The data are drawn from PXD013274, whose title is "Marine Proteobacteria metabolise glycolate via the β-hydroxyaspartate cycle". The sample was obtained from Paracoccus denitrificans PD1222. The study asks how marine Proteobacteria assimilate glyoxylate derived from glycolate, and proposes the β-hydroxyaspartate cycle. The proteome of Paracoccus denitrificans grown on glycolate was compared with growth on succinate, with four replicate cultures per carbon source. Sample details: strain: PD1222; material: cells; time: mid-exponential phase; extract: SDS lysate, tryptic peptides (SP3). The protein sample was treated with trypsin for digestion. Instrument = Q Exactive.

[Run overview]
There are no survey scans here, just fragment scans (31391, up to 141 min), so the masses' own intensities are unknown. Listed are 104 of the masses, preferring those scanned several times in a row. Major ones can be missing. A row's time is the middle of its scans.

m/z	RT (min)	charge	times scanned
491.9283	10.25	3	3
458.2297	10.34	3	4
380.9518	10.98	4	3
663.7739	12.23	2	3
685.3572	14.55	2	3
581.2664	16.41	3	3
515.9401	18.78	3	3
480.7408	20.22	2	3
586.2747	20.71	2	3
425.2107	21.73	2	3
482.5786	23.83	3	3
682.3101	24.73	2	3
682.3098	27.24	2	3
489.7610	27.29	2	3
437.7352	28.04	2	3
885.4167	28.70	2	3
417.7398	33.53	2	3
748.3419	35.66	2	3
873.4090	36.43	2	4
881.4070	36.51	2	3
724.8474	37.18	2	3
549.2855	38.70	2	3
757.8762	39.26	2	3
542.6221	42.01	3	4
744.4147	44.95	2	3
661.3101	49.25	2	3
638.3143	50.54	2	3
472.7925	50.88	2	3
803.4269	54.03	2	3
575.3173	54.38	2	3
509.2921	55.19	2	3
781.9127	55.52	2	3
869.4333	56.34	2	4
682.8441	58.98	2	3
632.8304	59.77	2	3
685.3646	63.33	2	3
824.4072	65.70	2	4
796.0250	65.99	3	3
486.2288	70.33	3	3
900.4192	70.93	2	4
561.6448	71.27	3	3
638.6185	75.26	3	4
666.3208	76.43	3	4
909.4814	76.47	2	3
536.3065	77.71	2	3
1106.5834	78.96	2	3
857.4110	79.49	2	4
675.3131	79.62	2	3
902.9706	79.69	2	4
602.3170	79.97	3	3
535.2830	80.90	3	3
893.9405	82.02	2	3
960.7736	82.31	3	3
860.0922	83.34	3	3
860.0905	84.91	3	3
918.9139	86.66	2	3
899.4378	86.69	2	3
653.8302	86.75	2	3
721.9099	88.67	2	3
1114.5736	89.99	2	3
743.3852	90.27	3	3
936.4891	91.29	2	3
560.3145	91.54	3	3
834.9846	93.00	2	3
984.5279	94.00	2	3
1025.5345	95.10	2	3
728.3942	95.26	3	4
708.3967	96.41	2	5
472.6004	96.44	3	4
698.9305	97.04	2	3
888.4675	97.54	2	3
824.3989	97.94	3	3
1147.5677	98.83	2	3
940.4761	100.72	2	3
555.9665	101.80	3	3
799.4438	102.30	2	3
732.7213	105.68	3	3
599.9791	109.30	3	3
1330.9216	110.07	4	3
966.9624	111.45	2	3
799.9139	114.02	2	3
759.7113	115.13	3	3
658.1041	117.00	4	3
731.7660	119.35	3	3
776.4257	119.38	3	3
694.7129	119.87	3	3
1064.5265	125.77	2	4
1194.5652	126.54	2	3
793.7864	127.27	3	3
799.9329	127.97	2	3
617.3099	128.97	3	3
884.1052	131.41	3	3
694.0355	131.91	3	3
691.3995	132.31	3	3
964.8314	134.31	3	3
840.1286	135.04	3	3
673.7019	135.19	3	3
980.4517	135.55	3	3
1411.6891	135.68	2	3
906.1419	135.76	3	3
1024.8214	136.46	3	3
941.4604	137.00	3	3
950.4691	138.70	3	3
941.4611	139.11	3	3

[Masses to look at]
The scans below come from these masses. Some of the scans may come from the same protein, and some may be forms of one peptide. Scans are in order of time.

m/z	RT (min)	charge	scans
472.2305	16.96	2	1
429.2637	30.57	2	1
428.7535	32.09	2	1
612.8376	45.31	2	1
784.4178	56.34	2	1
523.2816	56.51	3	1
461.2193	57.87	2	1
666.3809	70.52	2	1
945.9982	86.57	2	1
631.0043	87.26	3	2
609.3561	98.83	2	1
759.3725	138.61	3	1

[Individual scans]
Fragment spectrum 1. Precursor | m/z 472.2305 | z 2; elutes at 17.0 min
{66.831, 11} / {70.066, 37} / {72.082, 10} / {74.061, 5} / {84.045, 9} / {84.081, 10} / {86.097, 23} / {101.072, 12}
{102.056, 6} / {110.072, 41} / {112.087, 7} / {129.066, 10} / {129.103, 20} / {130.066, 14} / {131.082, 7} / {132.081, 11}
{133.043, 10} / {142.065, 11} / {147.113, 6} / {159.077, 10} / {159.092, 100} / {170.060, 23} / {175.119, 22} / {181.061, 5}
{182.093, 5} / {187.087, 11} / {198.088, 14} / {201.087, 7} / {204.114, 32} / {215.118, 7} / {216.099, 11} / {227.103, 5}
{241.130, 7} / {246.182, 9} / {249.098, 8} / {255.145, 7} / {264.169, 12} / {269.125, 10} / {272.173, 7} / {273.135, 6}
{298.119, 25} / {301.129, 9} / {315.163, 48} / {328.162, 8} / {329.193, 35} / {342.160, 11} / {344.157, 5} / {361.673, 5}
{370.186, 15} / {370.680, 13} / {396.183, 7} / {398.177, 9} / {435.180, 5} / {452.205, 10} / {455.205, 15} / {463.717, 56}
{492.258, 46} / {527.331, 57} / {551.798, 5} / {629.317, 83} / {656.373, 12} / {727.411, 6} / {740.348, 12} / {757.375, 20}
Top candidate: WQHYGPR
Reliability: very high
From: Outer membrane protein assembly factor BamE domain-containing protein (Pden_1894, A1B395)
Marked peaks: imm. P at 70.066 | imm. Q-17 at 84.045 | imm. Q at 101.072 | imm. H at 110.072 | imm. R-17 at 112.087 | imm. W at 159.092 | y1 at 175.119 | y2-17 at 255.145 | y2 at 272.173 | int(HY-28) at 273.135 | b2-17 at 298.119 | int(HY) at 301.129 | y5^2 at 315.163 | y3 at 329.193 | y6-17^2 at 370.680 | b3-17 at 435.180 | b3 at 452.205 | int(HYGP) at 455.205 | p-17^2 at 463.717 | y4 at 492.258 | y5 at 629.317 | y6-17 at 740.348 | y6 at 757.375

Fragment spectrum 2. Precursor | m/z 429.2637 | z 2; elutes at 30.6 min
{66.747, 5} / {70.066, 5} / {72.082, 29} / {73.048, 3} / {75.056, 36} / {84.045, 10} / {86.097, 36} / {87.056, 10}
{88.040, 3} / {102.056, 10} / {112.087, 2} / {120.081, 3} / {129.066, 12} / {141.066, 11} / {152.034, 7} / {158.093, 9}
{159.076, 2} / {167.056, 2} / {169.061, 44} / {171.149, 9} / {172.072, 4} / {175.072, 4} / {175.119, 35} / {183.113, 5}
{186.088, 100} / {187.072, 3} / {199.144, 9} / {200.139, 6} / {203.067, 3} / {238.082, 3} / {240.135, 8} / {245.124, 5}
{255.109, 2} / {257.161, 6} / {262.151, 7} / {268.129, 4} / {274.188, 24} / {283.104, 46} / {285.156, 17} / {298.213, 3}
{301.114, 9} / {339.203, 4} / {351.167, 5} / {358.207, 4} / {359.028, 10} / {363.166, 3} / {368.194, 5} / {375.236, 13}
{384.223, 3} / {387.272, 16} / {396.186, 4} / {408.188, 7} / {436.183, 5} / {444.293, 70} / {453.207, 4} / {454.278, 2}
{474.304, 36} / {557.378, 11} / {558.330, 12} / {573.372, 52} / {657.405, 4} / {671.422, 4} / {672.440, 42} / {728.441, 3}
Top candidate: GQVVVLSR
Reliability: very high
From: Outer membrane protein assembly factor BamE domain-containing protein (Pden_1894, A1B395)
Marked peaks: imm. V at 72.082 | imm. Q-17 at 84.045 | imm. L/I at 86.097 | imm. R-17 at 112.087 | a2 at 158.093 | b2-17 at 169.061 | int(VV-28) at 171.149 | y1 at 175.119 | b2 at 186.088 | int(VV) at 199.144 | y2-17 at 245.124 | a3 at 257.161 | y2 at 262.151 | b3-17 at 268.129 | b3 at 285.156 | int(VVV) at 298.213 | y3-17 at 358.207 | y3 at 375.236 | b4 at 384.223 | y4 at 474.304 | y5 at 573.372 | y6 at 672.440
Likely also present: EGNLGIVR [z=2] - b2 at 187.072 | y2 at 274.188 | b3 at 301.114 | y3 at 387.272 | y4 at 444.293 | y5 at 557.378 | y6 at 671.422 | y7 at 728.441

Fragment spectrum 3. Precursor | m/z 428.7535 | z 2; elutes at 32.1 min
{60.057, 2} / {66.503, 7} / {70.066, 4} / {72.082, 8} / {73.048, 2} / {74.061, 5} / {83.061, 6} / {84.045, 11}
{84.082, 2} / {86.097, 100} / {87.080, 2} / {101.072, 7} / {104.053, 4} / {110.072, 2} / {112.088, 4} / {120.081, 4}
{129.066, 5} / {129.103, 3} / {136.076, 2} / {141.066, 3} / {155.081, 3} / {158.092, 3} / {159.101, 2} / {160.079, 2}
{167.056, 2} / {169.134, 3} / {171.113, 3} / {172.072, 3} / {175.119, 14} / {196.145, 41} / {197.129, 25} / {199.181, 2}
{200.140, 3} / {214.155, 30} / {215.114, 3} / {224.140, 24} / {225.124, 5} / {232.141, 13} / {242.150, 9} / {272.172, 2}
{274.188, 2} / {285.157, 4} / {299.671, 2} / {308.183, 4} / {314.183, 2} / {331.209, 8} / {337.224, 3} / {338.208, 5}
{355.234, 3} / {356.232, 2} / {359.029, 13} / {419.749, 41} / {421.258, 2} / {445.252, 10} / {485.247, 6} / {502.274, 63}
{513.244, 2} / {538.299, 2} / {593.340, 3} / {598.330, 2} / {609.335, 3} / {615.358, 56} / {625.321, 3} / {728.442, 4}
Top candidate: QLLGNVGR
Reliability: very high
From: Outer membrane protein assembly factor BamE domain-containing protein (Pden_1894, A1B395)
Marked peaks: imm. V at 72.082 | imm. Q-17 at 84.045 | imm. L/I at 86.097 | a1 at 101.072 | imm. R-17 at 112.088 | y1-17 at 158.092 | int(LG) at 171.113 | int(GN) at 172.072 | y1 at 175.119 | a2 at 214.155 | y2-17 at 215.114 | b2-18 at 224.140 | b2-17 at 225.124 | y2 at 232.141 | b2 at 242.150 | int(LGN) at 285.157 | y6-17^2 at 299.671 | y6^2 at 308.183 | y3-17 at 314.183 | y3 at 331.209 | b3-18 at 337.224 | b3-17 at 338.208 | b3 at 355.234 | p-18^2 at 419.749 | y4 at 445.252 | y5-17 at 485.247 | y5 at 502.274 | y6-17 at 598.330 | y6 at 615.358 | y7 at 728.442

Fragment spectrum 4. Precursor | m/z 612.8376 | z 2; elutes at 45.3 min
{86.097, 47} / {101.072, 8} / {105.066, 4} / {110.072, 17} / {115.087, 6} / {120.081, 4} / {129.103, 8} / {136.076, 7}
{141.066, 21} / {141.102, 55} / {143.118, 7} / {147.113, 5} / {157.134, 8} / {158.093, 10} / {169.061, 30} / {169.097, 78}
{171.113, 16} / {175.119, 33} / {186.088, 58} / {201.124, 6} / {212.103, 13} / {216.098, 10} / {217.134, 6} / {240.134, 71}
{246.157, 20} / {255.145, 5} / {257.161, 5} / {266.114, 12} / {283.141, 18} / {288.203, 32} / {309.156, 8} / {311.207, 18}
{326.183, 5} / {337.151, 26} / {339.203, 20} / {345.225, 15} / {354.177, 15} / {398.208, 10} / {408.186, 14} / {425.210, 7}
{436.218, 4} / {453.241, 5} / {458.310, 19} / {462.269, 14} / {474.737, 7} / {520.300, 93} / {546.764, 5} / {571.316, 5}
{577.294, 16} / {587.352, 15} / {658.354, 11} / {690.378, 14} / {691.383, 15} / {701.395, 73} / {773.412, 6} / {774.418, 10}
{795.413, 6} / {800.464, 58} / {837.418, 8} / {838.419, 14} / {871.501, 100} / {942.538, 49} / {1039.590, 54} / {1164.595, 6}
Top candidate: ANPAAVNELVAR
Reliability: very high
From: Aspartyl/glutamyl-tRNA(Asn/Gln) amidotransferase subunit B (gatB, A1B3C9)
Marked peaks: imm. L/I at 86.097 | int(PA-28) at 141.102 | a2 at 158.093 | b2-17 at 169.061 | int(PA) at 169.097 | y1 at 175.119 | b2 at 186.088 | int(NP) at 212.103 | int(PAA) at 240.134 | y2 at 246.157 | a3 at 255.145 | b3-17 at 266.114 | b3 at 283.141 | a4 at 326.183 | b4-17 at 337.151 | int(PAAV) at 339.203 | y3 at 345.225 | b4 at 354.177 | b5-17 at 408.186 | y4 at 458.310 | y10^2 at 520.300 | y5 at 587.352 | y6 at 701.395 | y7 at 800.464 | y8 at 871.501 | y9 at 942.538 | y10 at 1039.590
Likely also present: LGSQM[+15.9949]IDSSIR [z=2] - b2 at 171.113 | y2 at 288.203 | y4 at 462.269 | y5 at 577.294 | y6 at 690.378 | y7 at 837.418

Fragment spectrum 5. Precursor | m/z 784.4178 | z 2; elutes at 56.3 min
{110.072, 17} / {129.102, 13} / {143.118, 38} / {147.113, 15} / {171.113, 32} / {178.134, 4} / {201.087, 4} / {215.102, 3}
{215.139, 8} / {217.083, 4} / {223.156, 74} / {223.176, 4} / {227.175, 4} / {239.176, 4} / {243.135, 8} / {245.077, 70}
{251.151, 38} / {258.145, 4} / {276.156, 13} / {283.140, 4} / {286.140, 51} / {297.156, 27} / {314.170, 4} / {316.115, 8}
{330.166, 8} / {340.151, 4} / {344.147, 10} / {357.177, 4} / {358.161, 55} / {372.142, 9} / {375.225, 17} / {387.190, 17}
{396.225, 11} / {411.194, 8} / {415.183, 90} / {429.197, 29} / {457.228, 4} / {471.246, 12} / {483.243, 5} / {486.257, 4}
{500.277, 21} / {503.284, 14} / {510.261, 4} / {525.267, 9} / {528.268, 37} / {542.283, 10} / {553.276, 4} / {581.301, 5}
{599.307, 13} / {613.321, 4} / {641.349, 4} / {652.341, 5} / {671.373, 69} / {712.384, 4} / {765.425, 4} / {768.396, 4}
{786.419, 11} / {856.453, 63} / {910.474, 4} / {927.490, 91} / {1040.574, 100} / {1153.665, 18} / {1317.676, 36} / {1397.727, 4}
Top candidate: AVDEIIAANPAQVEK
Reliability: very high
From: Aspartyl/glutamyl-tRNA(Asn/Gln) amidotransferase subunit B (gatB, A1B3C9)
Marked peaks: y1-18 at 129.102 | a2 at 143.118 | y1 at 147.113 | b2 at 171.113 | int(VD) at 215.102 | int(EI-28) at 215.139 | int(DE-28) at 217.083 | int(II) at 227.175 | int(EI) at 243.135 | int(DE) at 245.077 | a3 at 258.145 | y2 at 276.156 | int(ANP) at 283.140 | b3 at 286.140 | int(PAQ) at 297.156 | int(DEI-18) at 340.151 | int(VDE) at 344.147 | int(QVE) at 357.177 | int(DEI) at 358.161 | y3 at 375.225 | a4 at 387.190 | int(PAQV) at 396.225 | b4 at 415.183 | int(VDEI) at 457.228 | int(DEII) at 471.246 | y4-17 at 486.257 | y4 at 503.284 | b5-18 at 510.261 | int(PAQVE) at 525.267 | b5 at 528.268 | b6 at 641.349 | y6 at 671.373 | b7 at 712.384 | y7-17 at 768.396 | y8 at 856.453 | y9 at 927.490 | y10 at 1040.574 | y11 at 1153.665 | y13 at 1397.727

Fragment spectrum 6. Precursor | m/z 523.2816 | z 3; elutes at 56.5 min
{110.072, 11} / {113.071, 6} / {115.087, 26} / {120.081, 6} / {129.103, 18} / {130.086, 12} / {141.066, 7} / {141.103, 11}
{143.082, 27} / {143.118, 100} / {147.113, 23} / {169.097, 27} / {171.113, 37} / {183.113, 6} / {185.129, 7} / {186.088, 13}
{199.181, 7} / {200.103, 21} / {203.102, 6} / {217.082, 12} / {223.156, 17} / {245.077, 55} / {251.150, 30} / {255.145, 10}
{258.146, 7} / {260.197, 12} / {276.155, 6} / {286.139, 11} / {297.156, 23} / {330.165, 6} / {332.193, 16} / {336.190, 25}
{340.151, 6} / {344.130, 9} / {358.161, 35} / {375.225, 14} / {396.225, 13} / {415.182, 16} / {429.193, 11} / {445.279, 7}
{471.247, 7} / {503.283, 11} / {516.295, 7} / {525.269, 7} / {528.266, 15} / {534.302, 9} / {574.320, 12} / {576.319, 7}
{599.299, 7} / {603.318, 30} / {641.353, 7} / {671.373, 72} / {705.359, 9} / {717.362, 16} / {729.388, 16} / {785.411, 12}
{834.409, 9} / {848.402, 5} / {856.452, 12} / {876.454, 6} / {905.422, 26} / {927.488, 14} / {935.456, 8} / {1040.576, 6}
Same neutral mass as scan 5, in a different charge state and at about the same time. The peaks in common include that scan's y1, y2, y3, y4, y6, y8, y9 and y10.
Top candidate: AVDEIIAANPAQVEK
Reliability: very high
From: Aspartyl/glutamyl-tRNA(Asn/Gln) amidotransferase subunit B (gatB, A1B3C9)
Marked peaks: y1-18 at 129.103 | y1-17 at 130.086 | a2 at 143.118 | y1 at 147.113 | b2 at 171.113 | a3 at 258.146 | y2 at 276.155 | b3 at 286.139 | int(PAQ) at 297.156 | y6^2 at 336.190 | int(DEI-18) at 340.151 | int(DEI) at 358.161 | y3 at 375.225 | int(PAQV) at 396.225 | b4 at 415.182 | int(DEII) at 471.247 | y4 at 503.283 | int(PAQVE) at 525.269 | b5 at 528.266 | y5 at 574.320 | b6 at 641.353 | y6 at 671.373 | y7 at 785.411 | y8 at 856.452 | y9 at 927.488 | y10 at 1040.576

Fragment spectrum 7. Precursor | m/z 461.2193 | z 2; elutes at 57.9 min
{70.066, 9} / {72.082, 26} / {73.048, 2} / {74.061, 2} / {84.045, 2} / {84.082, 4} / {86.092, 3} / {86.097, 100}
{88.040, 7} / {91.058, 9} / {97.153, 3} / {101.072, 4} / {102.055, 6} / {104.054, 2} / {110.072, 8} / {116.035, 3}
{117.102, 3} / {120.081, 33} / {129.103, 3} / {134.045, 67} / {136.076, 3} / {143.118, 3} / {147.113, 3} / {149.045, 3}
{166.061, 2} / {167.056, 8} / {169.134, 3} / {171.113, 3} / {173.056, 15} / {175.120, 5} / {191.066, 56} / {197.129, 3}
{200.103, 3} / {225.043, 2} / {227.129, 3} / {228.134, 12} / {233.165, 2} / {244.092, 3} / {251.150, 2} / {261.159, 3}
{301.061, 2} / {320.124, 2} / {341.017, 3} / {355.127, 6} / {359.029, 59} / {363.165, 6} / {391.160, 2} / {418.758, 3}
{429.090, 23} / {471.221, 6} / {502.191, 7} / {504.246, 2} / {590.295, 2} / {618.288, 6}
Top candidate: VQAGDFLGD
Reliability: very high
From: Outer membrane protein assembly factor BamE domain-containing protein (Pden_1894, A1B395)
Marked peaks: imm. V at 72.082 | imm. Q-17 at 84.045 | imm. L/I at 86.097 | imm. D at 88.040 | imm. Q at 101.072 | y1-18 at 116.035 | imm. F at 120.081 | y1 at 134.045 | int(LG-28) at 143.118 | int(LG) at 171.113 | y2-18 at 173.056 | y2 at 191.066 | int(QA) at 200.103 | b2 at 228.134 | int(FL-28) at 233.165 | int(AGD) at 244.092 | int(FL) at 261.159 | int(GDF) at 320.124 | int(AGDF) at 391.160 | b5 at 471.221 | a6 at 590.295 | b6 at 618.288

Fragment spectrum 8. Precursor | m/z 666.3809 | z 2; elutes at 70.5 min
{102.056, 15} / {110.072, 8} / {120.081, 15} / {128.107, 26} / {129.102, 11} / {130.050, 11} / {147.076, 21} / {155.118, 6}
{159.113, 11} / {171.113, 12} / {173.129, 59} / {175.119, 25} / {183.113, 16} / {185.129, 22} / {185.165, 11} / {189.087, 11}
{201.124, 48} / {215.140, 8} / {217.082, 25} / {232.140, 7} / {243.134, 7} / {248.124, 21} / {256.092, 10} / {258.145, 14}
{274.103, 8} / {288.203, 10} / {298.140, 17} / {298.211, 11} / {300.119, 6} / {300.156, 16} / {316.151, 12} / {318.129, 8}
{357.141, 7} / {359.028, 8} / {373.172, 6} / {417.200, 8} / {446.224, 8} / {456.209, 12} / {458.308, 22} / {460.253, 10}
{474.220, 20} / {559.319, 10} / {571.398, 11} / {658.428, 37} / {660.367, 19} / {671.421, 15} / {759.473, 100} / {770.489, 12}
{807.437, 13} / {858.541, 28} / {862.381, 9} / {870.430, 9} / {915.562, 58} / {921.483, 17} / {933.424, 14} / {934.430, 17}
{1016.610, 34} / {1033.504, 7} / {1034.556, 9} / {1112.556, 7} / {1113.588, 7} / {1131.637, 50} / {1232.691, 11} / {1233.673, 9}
Top candidate: VTDTGVTSLGLIR
Reliability: very high
From: Outer membrane protein assembly factor BamE domain-containing protein (Pden_1894, A1B395)
Marked peaks: a2 at 173.129 | y1 at 175.119 | b2-18 at 183.113 | int(TS) at 189.087 | b2 at 201.124 | int(TD) at 217.082 | int(DTG-18) at 256.092 | int(TGV) at 258.145 | int(DTG) at 274.103 | y2 at 288.203 | b3-18 at 298.140 | int(TDT-18) at 300.119 | b3 at 316.151 | int(TDT) at 318.129 | int(DTGV) at 373.172 | b4 at 417.200 | a5 at 446.224 | b5-18 at 456.209 | y4 at 458.308 | b5 at 474.220 | y5 at 571.398 | y6 at 658.428 | y7 at 759.473 | y8 at 858.541 | y9 at 915.562 | y10 at 1016.610 | y11 at 1131.637 | y12 at 1232.691
Likely also present: LGELNFTVSPTR [z=2] - b2 at 171.113 | b3 at 300.156 | y4 at 460.253 | y5 at 559.319 | y6 at 660.367 | y7 at 807.437 | y8 at 921.483

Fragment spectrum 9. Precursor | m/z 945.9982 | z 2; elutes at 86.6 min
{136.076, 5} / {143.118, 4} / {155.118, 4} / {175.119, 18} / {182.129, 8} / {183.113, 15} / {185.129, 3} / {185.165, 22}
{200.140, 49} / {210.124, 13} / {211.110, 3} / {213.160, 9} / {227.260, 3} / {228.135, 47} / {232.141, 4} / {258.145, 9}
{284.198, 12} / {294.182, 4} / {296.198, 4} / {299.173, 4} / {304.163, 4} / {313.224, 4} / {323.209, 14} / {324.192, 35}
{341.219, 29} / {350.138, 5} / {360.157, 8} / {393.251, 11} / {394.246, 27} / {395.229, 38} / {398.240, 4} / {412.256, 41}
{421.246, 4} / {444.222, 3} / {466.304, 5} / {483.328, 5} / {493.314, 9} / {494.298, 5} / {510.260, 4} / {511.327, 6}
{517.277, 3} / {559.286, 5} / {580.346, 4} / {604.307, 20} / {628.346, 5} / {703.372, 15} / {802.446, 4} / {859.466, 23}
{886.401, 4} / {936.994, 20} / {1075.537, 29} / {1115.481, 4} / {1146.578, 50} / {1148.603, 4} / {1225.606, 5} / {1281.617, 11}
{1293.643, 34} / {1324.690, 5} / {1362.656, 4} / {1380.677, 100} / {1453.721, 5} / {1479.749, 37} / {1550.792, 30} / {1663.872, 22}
Top candidate: QVLAVSFAESGVVSNVER
Reliability: very high
From: Outer membrane protein assembly factor BamE domain-containing protein (Pden_1894, A1B395)
Marked peaks: y1 at 175.119 | int(LA) at 185.129 | int(VL-28) at 185.165 | a2 at 200.140 | b2-18 at 210.124 | b2-17 at 211.110 | int(VL) at 213.160 | b2 at 228.135 | int(AVS) at 258.145 | int(VLA) at 284.198 | y2 at 304.163 | a3 at 313.224 | b3-18 at 323.209 | b3-17 at 324.192 | b3 at 341.219 | b4-18 at 394.246 | b4-17 at 395.229 | b4 at 412.256 | a5 at 483.328 | b5-18 at 493.314 | b5-17 at 494.298 | b5 at 511.327 | y4 at 517.277 | b6-18 at 580.346 | y5 at 604.307 | y6 at 703.372 | y7 at 802.446 | y8 at 859.466 | p-18^2 at 936.994 | y10 at 1075.537 | y11 at 1146.578 | y12 at 1293.643 | y13-18 at 1362.656 | y13 at 1380.677 | y14 at 1479.749 | y15 at 1550.792 | y16 at 1663.872

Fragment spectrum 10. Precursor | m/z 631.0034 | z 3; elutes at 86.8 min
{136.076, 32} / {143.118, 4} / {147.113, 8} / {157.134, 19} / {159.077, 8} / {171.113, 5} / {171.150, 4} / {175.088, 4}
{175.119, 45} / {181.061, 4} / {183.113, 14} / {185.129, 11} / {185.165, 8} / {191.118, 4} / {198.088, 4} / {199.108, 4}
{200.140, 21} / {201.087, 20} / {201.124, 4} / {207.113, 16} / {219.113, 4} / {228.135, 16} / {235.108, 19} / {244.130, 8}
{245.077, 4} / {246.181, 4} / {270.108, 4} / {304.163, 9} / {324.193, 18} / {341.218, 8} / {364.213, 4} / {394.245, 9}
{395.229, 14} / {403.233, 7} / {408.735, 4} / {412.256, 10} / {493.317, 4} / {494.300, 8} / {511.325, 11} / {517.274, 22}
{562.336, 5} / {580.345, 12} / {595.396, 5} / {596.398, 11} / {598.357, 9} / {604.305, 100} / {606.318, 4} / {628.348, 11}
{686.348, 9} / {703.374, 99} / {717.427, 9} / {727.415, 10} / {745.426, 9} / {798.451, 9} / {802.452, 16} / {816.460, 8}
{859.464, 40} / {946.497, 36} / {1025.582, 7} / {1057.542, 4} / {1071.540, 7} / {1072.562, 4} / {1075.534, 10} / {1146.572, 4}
The same neutral mass as scan 9, at another charge and at about the same time. The peaks in common include that scan's y1, y2, y4, y5, y6, y8, y10 and y11.
Top candidate: QVLAVSFAESGVVSNVER
Reliability: very high
From: Outer membrane protein assembly factor BamE domain-containing protein (Pden_1894, A1B395)
Marked peaks: int(AV-28) at 143.118 | int(LA-28) at 157.134 | int(AV) at 171.113 | y1 at 175.119 | int(LA) at 185.129 | int(FA-28) at 191.118 | a2 at 200.140 | int(AE) at 201.087 | int(SF-28) at 207.113 | int(FA) at 219.113 | b2 at 228.135 | int(SF) at 235.108 | int(SGV) at 244.130 | y2 at 304.163 | b3-17 at 324.193 | b3 at 341.218 | b4-18 at 394.245 | b4-17 at 395.229 | y3 at 403.233 | b4 at 412.256 | b5-18 at 493.317 | b5-17 at 494.300 | b5 at 511.325 | y4 at 517.274 | b6-18 at 580.345 | b6 at 598.357 | y5 at 604.305 | y6-17 at 686.348 | y6 at 703.374 | a7 at 717.427 | b7-18 at 727.415 | b7 at 745.426 | b8-18 at 798.451 | b8 at 816.460 | y8 at 859.464 | y9 at 946.497 | b11-18 at 1071.540 | y10 at 1075.534 | y11 at 1146.572

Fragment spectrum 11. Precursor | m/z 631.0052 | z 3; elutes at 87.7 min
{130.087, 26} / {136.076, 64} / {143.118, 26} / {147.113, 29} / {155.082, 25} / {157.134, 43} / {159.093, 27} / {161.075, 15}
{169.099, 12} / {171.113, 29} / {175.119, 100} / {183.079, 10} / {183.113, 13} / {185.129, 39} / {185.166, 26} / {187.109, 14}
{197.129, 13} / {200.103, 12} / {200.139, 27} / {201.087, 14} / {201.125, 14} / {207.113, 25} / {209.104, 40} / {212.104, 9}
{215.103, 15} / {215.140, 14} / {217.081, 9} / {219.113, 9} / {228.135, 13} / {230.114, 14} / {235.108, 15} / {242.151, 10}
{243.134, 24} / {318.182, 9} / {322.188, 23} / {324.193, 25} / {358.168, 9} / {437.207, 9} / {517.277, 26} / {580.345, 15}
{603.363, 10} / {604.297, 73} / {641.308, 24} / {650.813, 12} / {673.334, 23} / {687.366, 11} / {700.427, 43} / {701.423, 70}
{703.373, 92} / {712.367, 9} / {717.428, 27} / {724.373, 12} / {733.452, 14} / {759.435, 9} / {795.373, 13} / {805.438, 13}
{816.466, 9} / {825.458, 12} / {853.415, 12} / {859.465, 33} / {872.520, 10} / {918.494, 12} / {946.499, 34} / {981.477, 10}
Same precursor as scan 10. Recurring here: scan 10's b2, b8, y1, y4, y6, y8 and y9.
Top candidate: QVLAVSFAESGVVSNVER
Reliability: high
From: Outer membrane protein assembly factor BamE domain-containing protein (Pden_1894, A1B395)
Marked peaks: y1 at 175.119 | a2 at 200.139 | b2 at 228.135 | b3-17 at 324.193 | y4 at 517.277 | b6-18 at 580.345 | y6 at 703.373 | b8 at 816.466 | y8 at 859.465 | y9 at 946.499

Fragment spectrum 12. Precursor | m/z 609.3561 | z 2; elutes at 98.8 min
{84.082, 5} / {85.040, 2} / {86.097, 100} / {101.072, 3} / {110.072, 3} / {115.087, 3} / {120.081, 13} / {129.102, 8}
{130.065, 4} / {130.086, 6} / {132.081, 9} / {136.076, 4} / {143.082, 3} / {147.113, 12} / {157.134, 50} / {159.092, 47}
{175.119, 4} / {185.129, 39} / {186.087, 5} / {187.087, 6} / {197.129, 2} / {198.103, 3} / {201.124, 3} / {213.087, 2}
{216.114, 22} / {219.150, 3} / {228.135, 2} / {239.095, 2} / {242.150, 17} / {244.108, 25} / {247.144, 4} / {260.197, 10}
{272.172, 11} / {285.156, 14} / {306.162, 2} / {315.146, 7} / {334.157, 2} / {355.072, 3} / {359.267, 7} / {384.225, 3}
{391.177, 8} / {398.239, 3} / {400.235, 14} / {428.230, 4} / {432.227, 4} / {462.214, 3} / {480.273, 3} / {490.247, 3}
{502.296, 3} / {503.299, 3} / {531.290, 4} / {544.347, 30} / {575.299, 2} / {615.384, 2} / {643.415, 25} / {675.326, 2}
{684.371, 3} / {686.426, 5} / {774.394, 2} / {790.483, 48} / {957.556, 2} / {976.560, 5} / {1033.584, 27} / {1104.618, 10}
Top candidate: LAGWFVGQVLK
Reliability: very high
From: Aspartyl/glutamyl-tRNA(Asn/Gln) amidotransferase subunit B (gatB, A1B3C9)
Marked peaks: imm. K-17 at 84.082 | imm. L/I at 86.097 | imm. Q at 101.072 | imm. F at 120.081 | y1-18 at 129.102 | y1-17 at 130.086 | y1 at 147.113 | a2 at 157.134 | imm. W at 159.092 | b2 at 185.129 | int(GQ) at 186.087 | int(GW-28) at 216.114 | int(FV-28) at 219.150 | int(QV) at 228.135 | b3 at 242.150 | int(GW) at 244.108 | int(FV) at 247.144 | y2 at 260.197 | int(VGQ) at 285.156 | int(WF-28) at 306.162 | int(AGW) at 315.146 | int(WF) at 334.157 | y3 at 359.267 | int(VGQV) at 384.225 | int(GWF) at 391.177 | int(GQVL) at 398.239 | a4 at 400.235 | b4 at 428.230 | int(FVGQ) at 432.227 | int(AGWF) at 462.214 | y8-17^2 at 480.273 | int(GWFV) at 490.247 | y5 at 544.347 | b5 at 575.299 | y6 at 643.415 | y7 at 790.483 | y8 at 976.560 | y9 at 1033.584 | y10 at 1104.618

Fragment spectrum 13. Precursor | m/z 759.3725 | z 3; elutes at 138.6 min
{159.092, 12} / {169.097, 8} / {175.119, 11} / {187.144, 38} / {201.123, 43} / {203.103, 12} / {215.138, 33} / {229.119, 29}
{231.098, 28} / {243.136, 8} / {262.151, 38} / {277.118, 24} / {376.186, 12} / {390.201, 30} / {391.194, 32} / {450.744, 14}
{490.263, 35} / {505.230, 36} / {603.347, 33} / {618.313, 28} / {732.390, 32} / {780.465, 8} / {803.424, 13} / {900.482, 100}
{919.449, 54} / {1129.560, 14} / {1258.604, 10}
Top candidate: DLFEILWTEGGDPAEIVESR
Reliability: very high
From: Aspartyl/glutamyl-tRNA(Asn/Gln) amidotransferase subunit B (gatB, A1B3C9)
Marked peaks: imm. W at 159.092 | int(PA) at 169.097 | y1 at 175.119 | a2 at 201.123 | int(TE-28) at 203.103 | int(EI-28) at 215.138 | b2 at 229.119 | int(TE) at 231.098 | int(EI) at 243.136 | y2 at 262.151 | int(FE) at 277.118 | b3 at 376.186 | int(LFE) at 390.201 | y3 at 391.194 | y8^2 at 450.744 | y4 at 490.263 | b4 at 505.230 | y5 at 603.347 | b5 at 618.313 | y6 at 732.390 | y7 at 803.424 | y8 at 900.482 | y11 at 1129.560 | y12 at 1258.604

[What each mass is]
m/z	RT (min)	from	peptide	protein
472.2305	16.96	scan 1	WQHYGPR	Outer membrane protein assembly factor BamE domain-containing protein (A1B395)
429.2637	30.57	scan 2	GQVVVLSR	Outer membrane protein assembly factor BamE domain-containing protein (A1B395)
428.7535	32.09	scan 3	QLLGNVGR	Outer membrane protein assembly factor BamE domain-containing protein (A1B395)
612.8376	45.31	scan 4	ANPAAVNELVAR	gatB
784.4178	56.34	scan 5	AVDEIIAANPAQVEK	gatB
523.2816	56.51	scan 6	AVDEIIAANPAQVEK	gatB
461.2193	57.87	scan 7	VQAGDFLGD	Outer membrane protein assembly factor BamE domain-containing protein (A1B395)
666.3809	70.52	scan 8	VTDTGVTSLGLIR	Outer membrane protein assembly factor BamE domain-containing protein (A1B395)
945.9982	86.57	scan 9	QVLAVSFAESGVVSNVER	Outer membrane protein assembly factor BamE domain-containing protein (A1B395)
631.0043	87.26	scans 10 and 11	QVLAVSFAESGVVSNVER	Outer membrane protein assembly factor BamE domain-containing protein (A1B395)
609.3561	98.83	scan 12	LAGWFVGQVLK	gatB
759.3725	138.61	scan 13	DLFEILWTEGGDPAEIVESR	gatB

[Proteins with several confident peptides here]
- Scans 1, 2, 3, 7, 8, 9, 10 and 11: 6 peptides of Outer membrane protein assembly factor BamE domain-containing protein (Pden_1894, A1B395). These scans cover residues 76-82, 90-107, 113-120 and 122-151 of its 151 residues.
- Scans 4, 5, 6, 12 and 13: 4 peptides of Aspartyl/glutamyl-tRNA(Asn/Gln) amidotransferase subunit B (gatB, A1B3C9). These scans cover residues 419-438, 452-466, 473-483 and 489-500 of its 504 residues.